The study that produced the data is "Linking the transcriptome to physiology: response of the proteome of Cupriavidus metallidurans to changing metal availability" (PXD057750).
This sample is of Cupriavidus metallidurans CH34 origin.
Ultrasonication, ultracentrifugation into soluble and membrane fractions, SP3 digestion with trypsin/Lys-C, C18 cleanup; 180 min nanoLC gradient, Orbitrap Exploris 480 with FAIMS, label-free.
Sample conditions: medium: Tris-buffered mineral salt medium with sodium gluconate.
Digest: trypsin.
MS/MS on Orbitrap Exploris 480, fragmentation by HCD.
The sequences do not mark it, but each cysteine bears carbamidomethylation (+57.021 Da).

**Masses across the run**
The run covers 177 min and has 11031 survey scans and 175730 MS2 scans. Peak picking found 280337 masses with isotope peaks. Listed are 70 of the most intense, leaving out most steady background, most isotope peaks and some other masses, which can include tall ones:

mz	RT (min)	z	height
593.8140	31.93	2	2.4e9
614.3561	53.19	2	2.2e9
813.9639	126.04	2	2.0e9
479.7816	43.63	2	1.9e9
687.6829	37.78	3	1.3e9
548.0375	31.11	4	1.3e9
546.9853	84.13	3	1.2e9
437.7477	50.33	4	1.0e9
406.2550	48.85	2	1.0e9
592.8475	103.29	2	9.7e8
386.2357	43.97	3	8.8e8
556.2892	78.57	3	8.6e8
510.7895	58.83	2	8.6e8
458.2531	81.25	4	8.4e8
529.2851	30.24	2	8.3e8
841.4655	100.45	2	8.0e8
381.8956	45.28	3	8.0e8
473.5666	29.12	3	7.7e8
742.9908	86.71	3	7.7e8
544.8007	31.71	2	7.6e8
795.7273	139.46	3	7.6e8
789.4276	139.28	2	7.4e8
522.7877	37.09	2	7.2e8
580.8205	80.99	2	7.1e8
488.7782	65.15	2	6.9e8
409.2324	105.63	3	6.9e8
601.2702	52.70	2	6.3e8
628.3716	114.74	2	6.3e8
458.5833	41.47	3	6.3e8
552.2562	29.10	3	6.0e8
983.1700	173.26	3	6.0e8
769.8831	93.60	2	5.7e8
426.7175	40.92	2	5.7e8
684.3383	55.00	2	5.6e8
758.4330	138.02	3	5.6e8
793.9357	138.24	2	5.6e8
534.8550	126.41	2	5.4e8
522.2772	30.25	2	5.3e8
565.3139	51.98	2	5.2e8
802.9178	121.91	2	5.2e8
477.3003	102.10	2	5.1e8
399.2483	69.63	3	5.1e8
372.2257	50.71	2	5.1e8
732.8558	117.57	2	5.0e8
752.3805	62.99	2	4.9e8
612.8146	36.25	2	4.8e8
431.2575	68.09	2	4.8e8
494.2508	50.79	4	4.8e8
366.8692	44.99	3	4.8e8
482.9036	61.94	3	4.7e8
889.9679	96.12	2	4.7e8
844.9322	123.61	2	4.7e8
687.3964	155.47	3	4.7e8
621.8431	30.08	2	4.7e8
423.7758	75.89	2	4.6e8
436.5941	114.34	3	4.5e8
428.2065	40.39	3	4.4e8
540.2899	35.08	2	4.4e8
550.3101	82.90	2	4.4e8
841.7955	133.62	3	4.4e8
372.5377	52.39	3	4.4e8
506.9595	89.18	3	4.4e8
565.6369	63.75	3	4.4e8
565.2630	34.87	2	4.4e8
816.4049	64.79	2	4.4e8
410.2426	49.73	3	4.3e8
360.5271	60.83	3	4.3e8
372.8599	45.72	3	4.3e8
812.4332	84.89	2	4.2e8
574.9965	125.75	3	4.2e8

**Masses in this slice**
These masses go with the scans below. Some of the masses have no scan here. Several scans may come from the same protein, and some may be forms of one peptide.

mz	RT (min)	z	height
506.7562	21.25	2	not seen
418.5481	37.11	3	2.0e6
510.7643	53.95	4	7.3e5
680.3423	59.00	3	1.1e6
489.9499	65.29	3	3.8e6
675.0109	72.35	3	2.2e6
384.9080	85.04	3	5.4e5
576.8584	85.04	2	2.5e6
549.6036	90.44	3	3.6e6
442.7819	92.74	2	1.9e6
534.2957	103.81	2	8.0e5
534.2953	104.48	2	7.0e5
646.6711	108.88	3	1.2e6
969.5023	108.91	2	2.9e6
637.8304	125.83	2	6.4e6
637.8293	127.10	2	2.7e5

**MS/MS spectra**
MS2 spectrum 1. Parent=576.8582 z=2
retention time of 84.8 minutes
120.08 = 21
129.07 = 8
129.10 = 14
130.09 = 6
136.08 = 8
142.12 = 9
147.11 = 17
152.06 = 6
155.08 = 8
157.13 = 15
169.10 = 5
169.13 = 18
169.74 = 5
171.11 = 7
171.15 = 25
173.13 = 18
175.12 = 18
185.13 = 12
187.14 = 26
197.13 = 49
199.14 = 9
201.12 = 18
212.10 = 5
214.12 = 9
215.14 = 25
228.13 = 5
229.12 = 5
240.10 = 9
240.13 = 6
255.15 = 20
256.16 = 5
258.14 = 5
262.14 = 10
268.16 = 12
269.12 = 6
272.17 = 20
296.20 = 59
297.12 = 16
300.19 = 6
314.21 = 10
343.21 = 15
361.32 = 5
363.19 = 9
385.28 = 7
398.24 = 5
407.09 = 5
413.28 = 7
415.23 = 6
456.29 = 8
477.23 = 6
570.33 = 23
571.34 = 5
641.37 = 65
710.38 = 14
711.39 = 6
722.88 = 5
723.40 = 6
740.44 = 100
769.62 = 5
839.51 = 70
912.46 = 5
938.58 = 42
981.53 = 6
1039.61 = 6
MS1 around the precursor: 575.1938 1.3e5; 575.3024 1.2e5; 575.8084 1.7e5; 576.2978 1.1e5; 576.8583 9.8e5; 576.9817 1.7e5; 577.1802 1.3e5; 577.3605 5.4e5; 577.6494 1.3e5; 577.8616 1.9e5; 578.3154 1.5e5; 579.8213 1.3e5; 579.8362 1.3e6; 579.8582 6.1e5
Peak labels:
175.12  y1
272.17  y2
343.21  y3
456.29  y4
570.33  y5
641.37  y6
740.44  y7
839.51  y8
938.58  y9
1039.61  y10
215.14  b2
314.21  b3
413.28  b4
255.15  y2-NH3
197.13  b2-H2O
296.20  b3-H2O
187.14  a2
385.28  a4
157.13  int. LA-CO
169.10  int. AP
171.11  int. VA
171.15  int. VV-CO
173.13  int. TV-CO
185.13  int. LA
199.14  int. VV
201.12  int. TV
228.13  int. NL
300.19  int. TVV
398.24  int. VANL
Peptide: LTVVVANLAPR
ID confidence: high
Protein: Methionine--tRNA ligase (metG, Q1LJN4)

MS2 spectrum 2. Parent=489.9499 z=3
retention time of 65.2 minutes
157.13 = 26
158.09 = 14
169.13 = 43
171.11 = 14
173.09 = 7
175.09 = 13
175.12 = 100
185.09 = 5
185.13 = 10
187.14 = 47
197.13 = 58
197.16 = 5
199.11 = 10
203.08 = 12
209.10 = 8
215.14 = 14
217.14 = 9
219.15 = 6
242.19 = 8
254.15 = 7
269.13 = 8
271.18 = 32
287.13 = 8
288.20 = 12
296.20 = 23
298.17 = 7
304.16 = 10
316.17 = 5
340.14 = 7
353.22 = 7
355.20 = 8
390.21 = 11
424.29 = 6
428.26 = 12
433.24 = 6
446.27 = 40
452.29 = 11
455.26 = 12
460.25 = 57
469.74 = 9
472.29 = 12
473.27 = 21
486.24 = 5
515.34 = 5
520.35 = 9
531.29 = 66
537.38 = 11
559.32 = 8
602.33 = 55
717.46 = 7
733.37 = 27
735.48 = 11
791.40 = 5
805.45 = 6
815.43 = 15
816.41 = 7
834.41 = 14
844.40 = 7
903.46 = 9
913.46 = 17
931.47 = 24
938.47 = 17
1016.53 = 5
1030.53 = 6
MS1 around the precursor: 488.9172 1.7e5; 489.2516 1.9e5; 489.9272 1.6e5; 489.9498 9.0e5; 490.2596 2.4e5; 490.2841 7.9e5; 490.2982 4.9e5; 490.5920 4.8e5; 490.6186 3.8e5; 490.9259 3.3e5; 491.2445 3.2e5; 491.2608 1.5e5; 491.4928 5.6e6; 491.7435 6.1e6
Peak labels:
175.12  y1
304.16  y2
460.25  y4
531.29  y5
602.33  y6
733.37  y7
834.41  y8
931.47  y9
1030.53  y10
242.19  b2
537.38  b5
735.48  b7
158.09  y1-NH3
287.13  y2-NH3
816.41  y8-H2O
913.46  y9-H2O
520.35  b5-NH3
717.46  b7-H2O
169.13  int. PV-CO
171.11  int. PT-CO
175.09  int. MA-CO
197.13  int. PV
199.11  int. PT
203.08  int. MA
296.20  int. PVV
298.17  int. VPT
424.29  int. KPVV
Peptide: LKPVVPTMAAGVER
ID confidence: high
Protein: Methionine--tRNA ligase (metG, Q1LJN4)

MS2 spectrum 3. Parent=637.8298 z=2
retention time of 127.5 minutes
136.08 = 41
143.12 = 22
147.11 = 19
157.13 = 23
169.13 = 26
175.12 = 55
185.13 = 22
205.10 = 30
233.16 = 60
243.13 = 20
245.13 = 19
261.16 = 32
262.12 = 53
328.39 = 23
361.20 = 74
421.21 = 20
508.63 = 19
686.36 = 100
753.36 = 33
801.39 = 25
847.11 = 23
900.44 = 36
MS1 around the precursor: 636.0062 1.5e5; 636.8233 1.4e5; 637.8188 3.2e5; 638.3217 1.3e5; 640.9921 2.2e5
Peak labels:
175.12  y1
361.20  y2
801.39  y6
900.44  y7
261.16  b2
233.16  a2
Peptide: FLNVDPLDWR
ID confidence: high
Protein: Methionine--tRNA ligase (metG, Q1LJN4)

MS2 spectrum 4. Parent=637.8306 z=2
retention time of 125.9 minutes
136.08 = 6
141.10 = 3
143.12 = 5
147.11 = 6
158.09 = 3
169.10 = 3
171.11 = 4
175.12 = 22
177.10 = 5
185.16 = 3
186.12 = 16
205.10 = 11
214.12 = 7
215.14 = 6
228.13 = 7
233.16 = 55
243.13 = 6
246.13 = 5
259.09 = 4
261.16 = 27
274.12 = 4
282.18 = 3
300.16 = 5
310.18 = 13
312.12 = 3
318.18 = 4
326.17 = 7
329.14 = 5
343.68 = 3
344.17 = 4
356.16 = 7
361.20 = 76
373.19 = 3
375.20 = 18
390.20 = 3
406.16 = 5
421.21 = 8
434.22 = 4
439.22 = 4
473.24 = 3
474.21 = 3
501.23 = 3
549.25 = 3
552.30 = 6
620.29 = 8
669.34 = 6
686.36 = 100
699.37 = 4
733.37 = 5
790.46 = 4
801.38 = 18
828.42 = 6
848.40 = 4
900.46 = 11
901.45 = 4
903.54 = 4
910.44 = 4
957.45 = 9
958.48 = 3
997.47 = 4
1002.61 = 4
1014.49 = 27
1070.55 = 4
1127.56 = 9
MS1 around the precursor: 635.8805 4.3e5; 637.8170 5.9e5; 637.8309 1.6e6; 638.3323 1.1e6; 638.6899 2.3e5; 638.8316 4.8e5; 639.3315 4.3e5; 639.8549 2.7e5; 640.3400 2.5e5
The same precursor as scan 3, but 2 min earlier. The peaks in common include scan 3's b2, y1, y2, y6 and y7.
Peak labels:
175.12  y1
361.20  y2
343.68  y5++
801.38  y6
900.46  y7
1014.49  y8
261.16  b2
375.20  b3
158.09  y1-NH3
344.17  y2-NH3
997.47  y8-NH3
233.16  a2
186.12  int. NV-CO
214.12  int. NV
228.13  int. LN
326.17  int. DPL
329.14  int. NVD
Peptide: FLNVDPLDWR
ID confidence: high
Protein: Methionine--tRNA ligase (metG, Q1LJN4)

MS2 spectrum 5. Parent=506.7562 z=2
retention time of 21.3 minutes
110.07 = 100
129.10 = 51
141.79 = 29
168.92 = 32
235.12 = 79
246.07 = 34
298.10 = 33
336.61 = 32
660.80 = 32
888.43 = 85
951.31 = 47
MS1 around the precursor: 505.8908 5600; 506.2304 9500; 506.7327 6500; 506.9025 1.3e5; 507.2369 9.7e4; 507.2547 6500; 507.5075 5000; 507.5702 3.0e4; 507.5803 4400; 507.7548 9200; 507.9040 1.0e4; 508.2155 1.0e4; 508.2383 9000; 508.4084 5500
Peak labels:
129.10  y1-H2O
110.07  immonium H
Peptide: KNHEEEVK
ID confidence: low

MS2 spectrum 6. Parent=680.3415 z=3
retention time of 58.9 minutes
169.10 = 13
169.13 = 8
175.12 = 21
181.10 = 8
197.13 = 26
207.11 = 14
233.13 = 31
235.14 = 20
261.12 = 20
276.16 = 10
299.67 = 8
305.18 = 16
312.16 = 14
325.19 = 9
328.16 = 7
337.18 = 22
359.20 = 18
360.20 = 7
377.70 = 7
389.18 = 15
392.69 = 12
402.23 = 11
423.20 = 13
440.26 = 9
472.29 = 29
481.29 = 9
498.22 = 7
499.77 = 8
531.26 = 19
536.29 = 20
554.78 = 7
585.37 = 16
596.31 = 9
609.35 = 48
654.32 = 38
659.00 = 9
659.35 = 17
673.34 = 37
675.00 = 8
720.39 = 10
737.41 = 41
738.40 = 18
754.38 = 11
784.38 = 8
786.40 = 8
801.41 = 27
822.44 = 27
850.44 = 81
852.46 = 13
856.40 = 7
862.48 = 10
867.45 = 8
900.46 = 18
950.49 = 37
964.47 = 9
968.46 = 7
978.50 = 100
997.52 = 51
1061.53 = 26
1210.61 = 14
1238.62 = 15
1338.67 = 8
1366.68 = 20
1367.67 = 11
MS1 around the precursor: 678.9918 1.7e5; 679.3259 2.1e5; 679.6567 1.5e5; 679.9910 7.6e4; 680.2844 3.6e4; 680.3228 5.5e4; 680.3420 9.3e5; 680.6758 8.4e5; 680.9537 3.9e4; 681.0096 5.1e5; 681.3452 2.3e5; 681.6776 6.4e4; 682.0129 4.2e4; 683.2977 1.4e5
Peak labels:
175.12  y1
276.16  y2
423.20  y3
536.29  y4
673.34  y5
337.18  y5++
801.41  y6
964.47  y7
1061.53  y8
531.26  y8++
312.16  b3
498.22  b5
654.32  b6
850.44  b8
978.50  b9
1238.62  b11
1366.68  b12
359.20  y3-CH4SO
472.29  y4-CH4SO
609.35  y5-CH4SO
305.18  y5-CH4SO++
737.41  y6-CH4SO
784.38  y6-NH3
392.69  y6-NH3++
997.52  y8-CH4SO
1367.67  y11-H2O
207.11  b2-H2O
197.13  a2
822.44  a8
233.13  int. PY-CO
261.12  int. PY
325.19  int. PVQ
389.18  int. QPY
481.29  int. RPVQ
Peptide: [-17.0265]-QLSADRPVQPYQHLM[+15.9949]TR
ID confidence: high
Protein: Methionine--tRNA ligase (metG, Q1LJN4)

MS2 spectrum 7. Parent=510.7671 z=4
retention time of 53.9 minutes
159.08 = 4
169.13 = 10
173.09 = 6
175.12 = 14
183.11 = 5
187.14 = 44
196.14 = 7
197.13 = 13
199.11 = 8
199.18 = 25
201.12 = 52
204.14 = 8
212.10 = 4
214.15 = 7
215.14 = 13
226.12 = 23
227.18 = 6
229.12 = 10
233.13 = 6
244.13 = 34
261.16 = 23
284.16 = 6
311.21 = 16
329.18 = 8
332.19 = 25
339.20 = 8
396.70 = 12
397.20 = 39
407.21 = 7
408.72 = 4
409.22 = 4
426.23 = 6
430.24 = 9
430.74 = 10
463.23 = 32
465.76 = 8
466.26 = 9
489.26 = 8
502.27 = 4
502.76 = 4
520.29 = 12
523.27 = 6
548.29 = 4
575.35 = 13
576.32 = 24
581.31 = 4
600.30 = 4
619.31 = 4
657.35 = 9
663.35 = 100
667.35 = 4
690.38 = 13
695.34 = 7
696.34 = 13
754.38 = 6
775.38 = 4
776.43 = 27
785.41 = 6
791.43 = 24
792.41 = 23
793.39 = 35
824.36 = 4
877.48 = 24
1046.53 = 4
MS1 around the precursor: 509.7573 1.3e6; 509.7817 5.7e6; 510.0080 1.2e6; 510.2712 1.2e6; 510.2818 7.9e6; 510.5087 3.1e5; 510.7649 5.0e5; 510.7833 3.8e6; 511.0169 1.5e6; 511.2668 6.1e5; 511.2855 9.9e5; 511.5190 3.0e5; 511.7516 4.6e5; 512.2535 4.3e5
Peak labels:
175.12  y1
407.21  y3
520.29  y4
657.35  y5
785.41  y6
523.27  y8++
600.30  y15+++
489.26  b9-H2O++
214.15  a2
Peptide: QLSADRPVQPYQHLMTR
ID confidence: fairly high
Protein: Methionine--tRNA ligase (metG, Q1LJN4)

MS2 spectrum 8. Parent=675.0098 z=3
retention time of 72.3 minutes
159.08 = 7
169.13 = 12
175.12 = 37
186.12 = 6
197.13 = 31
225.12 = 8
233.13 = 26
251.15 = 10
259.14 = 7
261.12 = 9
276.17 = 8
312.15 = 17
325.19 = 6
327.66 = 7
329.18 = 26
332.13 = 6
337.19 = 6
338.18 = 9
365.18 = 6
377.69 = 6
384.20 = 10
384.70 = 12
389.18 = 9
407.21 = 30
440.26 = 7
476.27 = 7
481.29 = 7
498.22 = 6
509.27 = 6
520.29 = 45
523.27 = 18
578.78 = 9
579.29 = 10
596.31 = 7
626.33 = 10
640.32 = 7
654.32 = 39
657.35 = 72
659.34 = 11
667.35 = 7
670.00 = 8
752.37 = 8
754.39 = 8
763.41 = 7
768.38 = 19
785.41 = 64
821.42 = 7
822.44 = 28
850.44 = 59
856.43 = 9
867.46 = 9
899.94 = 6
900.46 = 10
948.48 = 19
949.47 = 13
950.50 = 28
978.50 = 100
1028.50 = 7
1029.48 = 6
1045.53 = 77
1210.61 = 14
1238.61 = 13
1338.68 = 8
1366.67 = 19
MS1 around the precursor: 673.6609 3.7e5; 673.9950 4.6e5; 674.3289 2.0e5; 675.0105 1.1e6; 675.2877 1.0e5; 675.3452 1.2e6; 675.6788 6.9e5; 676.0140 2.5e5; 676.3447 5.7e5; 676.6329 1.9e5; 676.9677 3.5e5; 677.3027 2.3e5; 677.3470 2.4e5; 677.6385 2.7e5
Relative to scan 6, this peptide measures about 16.00 Da lighter. Recurring here: scan 6's b5, b6, b8, b9, b11, b12, y1 and y2. Moved by the same mass, divided by the ion's charge: that scan's y3 to 407.21, y4 to 520.29, y5 to 657.35, y5++ to 329.18, y6 to 785.41.
Peak labels:
175.12  y1
276.17  y2
407.21  y3
520.29  y4
657.35  y5
329.18  y5++
785.41  y6
948.48  y7
1045.53  y8
523.27  y8++
763.41  y12++
856.43  y14++
899.94  y15++
225.12  b2
312.15  b3
498.22  b5
654.32  b6
327.66  b6++
850.44  b8
978.50  b9
1238.61  b11
1366.67  b12
752.37  b13++
259.14  y2-NH3
640.32  y5-NH3
768.38  y6-NH3
384.20  y6-H2O++
384.70  y6-NH3++
1028.50  y8-NH3
578.78  y9-NH3++
365.18  b4-H2O
197.13  a2
626.33  a6
822.44  a8
1210.61  a11
1338.68  a12
159.08  int. SA
233.13  int. PY-CO
251.15  int. HL
261.12  int. PY
325.19  int. PVQ
389.18  int. QPY
481.29  int. RPVQ
579.29  y9-NH3++ isotope
Peptide: [-17.0265]-QLSADRPVQPYQHLMTR
ID confidence: high
Protein: Methionine--tRNA ligase (metG, Q1LJN4)

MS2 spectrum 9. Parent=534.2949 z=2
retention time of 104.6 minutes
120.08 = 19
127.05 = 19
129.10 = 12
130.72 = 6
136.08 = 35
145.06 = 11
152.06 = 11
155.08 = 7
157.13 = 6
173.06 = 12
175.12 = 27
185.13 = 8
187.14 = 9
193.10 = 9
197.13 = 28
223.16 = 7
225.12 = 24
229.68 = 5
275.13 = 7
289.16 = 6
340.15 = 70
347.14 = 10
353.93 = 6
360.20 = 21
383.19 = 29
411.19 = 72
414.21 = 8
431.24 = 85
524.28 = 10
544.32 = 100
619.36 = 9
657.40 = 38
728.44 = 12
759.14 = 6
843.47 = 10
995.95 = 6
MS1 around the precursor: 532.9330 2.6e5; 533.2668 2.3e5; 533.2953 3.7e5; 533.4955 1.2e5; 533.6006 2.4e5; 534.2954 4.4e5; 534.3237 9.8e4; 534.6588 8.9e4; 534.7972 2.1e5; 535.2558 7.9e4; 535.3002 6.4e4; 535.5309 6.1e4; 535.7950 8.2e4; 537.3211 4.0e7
Peak labels:
175.12  y1
289.16  y2
360.20  y3
431.24  y4
544.32  y5
657.40  y6
728.44  y7
843.47  y8
225.12  b2
340.15  b3
411.19  b4
414.21  y4-NH3
197.13  a2
383.19  a4
157.13  int. AL-CO
185.13  int. AL
Peptide: [-17.0265]-QIDALLAANR
ID confidence: high
Protein: Methionine--tRNA ligase (metG, Q1LJN4)

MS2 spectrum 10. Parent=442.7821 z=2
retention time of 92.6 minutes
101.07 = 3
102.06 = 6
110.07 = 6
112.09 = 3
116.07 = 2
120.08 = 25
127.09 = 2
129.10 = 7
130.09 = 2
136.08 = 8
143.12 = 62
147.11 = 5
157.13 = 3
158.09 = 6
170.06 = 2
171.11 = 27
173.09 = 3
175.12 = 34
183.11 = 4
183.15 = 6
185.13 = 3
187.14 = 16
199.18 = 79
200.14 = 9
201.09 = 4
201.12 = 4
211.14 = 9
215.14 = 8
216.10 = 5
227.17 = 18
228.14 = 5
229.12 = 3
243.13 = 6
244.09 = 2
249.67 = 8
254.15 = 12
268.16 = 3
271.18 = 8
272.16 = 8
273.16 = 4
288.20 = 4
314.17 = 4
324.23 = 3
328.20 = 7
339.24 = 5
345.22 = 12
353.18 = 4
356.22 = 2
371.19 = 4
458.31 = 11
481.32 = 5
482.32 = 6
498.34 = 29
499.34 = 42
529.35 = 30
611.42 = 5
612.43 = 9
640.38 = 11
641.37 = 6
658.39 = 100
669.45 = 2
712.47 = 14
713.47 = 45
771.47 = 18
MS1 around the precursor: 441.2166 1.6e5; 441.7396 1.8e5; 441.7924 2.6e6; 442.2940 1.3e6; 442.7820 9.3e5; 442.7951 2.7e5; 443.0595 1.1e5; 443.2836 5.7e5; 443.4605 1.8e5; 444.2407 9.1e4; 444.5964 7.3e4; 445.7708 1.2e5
Peak labels:
175.12  y1
529.35  y4
658.39  y5
771.47  y6
227.17  b2
356.22  b3
158.09  y1-NH3
640.38  y5-H2O
199.18  a2
101.07  immonium Q
102.06  immonium E
112.09  immonium R-NH3
Peptide: LIELIQR
ID confidence: low
Other possibilities: LIELLQR - low
Protein: Virulence sensor protein BvgS (Rmet_4255, Q1LFF5)

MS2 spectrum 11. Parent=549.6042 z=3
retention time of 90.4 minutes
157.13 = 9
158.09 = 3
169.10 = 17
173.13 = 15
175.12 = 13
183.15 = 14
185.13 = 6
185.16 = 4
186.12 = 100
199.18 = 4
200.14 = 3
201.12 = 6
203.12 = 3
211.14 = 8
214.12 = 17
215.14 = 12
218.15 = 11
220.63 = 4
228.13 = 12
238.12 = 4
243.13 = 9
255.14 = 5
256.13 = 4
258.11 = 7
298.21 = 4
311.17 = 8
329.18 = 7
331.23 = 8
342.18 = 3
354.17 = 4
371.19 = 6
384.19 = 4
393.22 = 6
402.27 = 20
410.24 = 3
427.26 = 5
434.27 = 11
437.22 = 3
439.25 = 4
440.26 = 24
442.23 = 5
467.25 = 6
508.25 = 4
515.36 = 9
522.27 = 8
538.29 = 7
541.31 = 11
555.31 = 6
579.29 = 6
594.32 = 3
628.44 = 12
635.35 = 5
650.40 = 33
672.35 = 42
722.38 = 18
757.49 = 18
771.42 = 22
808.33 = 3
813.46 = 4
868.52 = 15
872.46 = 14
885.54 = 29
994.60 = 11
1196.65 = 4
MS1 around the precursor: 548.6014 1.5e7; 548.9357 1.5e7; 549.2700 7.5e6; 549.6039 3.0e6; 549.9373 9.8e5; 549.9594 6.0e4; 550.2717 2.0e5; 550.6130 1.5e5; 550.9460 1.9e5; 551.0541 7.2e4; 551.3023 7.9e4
Peak labels:
175.12  y1
393.22  y3
522.27  y4
635.35  y5
722.38  y6
437.22  b4
508.25  b5
579.29  b6
158.09  y1-NH3
808.33  b8-H2O
Peptide: DALHAACSVSLEAFR
ID confidence: fairly high
Protein: Methionine--tRNA ligase (metG, Q1LJN4)
Further peaks fit a co-eluting peptide: NVQELIALAK (2+, m/z 549.83): b2 214.12, y2 218.15, y3 331.23, b3 342.18, y4 402.27, y5 515.36, y6 628.44, y8 885.54

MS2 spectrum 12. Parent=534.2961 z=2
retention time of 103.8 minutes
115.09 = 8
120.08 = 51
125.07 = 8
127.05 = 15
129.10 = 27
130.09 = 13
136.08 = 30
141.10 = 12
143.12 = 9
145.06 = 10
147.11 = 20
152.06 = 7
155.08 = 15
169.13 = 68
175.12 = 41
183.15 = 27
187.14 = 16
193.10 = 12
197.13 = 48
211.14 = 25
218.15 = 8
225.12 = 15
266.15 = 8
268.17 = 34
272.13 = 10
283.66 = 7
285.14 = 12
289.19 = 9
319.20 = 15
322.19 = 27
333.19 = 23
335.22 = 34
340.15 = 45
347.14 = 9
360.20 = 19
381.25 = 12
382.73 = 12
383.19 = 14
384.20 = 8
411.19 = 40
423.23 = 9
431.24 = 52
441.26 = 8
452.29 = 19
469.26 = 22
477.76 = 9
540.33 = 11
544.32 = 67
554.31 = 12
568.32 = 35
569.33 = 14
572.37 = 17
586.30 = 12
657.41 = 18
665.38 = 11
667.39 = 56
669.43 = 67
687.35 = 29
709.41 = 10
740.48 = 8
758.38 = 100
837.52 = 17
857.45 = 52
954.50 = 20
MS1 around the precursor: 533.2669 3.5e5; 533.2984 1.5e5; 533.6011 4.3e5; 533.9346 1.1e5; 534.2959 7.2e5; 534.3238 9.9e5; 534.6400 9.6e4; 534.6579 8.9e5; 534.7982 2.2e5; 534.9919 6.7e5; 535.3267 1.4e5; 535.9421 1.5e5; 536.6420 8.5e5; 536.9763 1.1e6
The same precursor as scan 9. The peaks in common include scan 9's b2, b3, b4, y1, y3, y4, y5 and y6.
Peak labels:
175.12  y1
360.20  y3
431.24  y4
544.32  y5
657.41  y6
225.12  b2
340.15  b3
411.19  b4
272.13  y2-NH3
197.13  a2
383.19  a4
Peptide: [-17.0265]-QIDALLAANR
ID confidence: high
Protein: Methionine--tRNA ligase (metG, Q1LJN4)

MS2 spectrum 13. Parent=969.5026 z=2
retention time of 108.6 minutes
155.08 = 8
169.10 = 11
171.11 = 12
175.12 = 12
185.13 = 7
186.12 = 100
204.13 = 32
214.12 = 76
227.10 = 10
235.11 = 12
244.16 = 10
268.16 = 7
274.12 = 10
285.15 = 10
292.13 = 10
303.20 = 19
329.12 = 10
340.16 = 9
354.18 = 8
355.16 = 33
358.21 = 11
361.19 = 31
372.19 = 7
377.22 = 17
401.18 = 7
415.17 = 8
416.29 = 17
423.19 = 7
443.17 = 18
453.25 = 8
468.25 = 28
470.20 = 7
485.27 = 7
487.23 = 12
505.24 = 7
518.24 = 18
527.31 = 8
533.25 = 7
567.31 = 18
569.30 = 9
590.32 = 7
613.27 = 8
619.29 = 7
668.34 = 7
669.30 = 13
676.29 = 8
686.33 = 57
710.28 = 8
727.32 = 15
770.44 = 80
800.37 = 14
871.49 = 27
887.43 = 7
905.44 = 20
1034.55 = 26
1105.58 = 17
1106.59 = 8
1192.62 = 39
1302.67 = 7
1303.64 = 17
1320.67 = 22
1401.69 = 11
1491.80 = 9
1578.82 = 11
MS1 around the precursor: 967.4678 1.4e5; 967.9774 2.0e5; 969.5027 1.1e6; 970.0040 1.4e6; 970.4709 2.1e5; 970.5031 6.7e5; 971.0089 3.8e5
Peak labels:
204.13  y2
303.20  y3
416.29  y4
770.44  y7
871.49  y8
1034.55  y9
1105.58  y10
1192.62  y11
1320.67  y12
214.12  b2
361.19  b3
505.24  b5
527.31  y5-NH3
1302.67  y12-H2O
1303.64  y12-NH3
487.23  b5-H2O
887.43  b9-NH3
186.12  a2
171.11  int. GI
227.10  int. PE
235.11  int. FS
274.12  int. FSG-H2O
292.13  int. FSG
355.16  int. PEQ
423.19  int. SAYT
468.25  int. PEQL
567.31  int. PEQLV
Peptide: NVFSGIQSAYTPEQLVGK
ID confidence: high
Protein: Methionine--tRNA ligase (metG, Q1LJN4)

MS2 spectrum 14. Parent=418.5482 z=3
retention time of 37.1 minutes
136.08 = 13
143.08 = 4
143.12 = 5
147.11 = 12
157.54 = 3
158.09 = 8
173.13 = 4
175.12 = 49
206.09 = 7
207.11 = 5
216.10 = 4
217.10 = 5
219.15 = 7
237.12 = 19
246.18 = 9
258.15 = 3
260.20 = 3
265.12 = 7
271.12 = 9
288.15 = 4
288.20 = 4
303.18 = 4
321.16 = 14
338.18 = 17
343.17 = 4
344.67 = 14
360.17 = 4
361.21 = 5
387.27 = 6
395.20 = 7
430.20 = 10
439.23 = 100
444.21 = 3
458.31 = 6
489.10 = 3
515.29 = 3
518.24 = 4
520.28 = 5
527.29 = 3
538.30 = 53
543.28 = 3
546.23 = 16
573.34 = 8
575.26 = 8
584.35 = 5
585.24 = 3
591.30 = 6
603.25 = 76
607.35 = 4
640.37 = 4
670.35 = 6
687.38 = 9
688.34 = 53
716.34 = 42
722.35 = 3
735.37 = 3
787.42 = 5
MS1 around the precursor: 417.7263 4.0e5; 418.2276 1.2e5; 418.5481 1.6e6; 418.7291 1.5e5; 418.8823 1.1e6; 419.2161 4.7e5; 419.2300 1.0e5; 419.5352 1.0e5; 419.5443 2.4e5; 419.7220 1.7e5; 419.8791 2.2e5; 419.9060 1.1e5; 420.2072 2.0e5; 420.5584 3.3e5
Peak labels:
175.12  y1
338.18  y2
439.23  y3
538.30  y4
288.15  b2
546.23  b4
603.25  b5
716.34  b6
158.09  y1-NH3
321.16  y2-NH3
520.28  y4-H2O
271.12  b2-NH3
518.24  a4
575.26  a5
688.34  a6
237.12  int. TY-CO
265.12  int. TY
136.08  immonium Y
Peptide: MREEGLVTYR
ID confidence: high
Protein: DNA-binding transcriptional regulator (ygaV, Q1LKS9)

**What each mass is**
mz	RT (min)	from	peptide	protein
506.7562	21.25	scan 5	KNHEEEVK (uncertain)	-
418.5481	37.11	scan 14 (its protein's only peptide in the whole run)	MREEGLVTYR	ygaV (rests on one peptide)
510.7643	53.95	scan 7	QLSADRPVQPYQHLMTR	metG
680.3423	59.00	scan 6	[-17.0265]-QLSADRPVQPYQHLM[+15.9949]TR	metG
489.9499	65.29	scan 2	LKPVVPTMAAGVER	metG
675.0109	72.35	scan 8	[-17.0265]-QLSADRPVQPYQHLMTR	metG
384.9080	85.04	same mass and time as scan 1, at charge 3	LTVVVANLAPR	metG
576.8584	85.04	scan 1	LTVVVANLAPR	metG
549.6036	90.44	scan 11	DALHAACSVSLEAFR	metG
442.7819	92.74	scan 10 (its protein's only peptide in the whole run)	LIELIQR (I or L uncertain)	Virulence sensor protein BvgS (Q1LFF5) (rests on one peptide)
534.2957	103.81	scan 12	[-17.0265]-QIDALLAANR	metG
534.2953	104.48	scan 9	[-17.0265]-QIDALLAANR	metG
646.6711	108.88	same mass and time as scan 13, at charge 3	NVFSGIQSAYTPEQLVGK	metG
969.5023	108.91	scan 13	NVFSGIQSAYTPEQLVGK	metG
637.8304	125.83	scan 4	FLNVDPLDWR	metG
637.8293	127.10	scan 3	FLNVDPLDWR	metG

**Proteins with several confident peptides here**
- Scans 1, 2, 3, 4, 6, 7, 8, 9, 11, 12 and 13: 7 peptides of Methionine--tRNA ligase (metG, Q1LJN4). These scans cover residues 475-489, 495-518, 523-539, 544-553 and 621-649 of its 690 residues.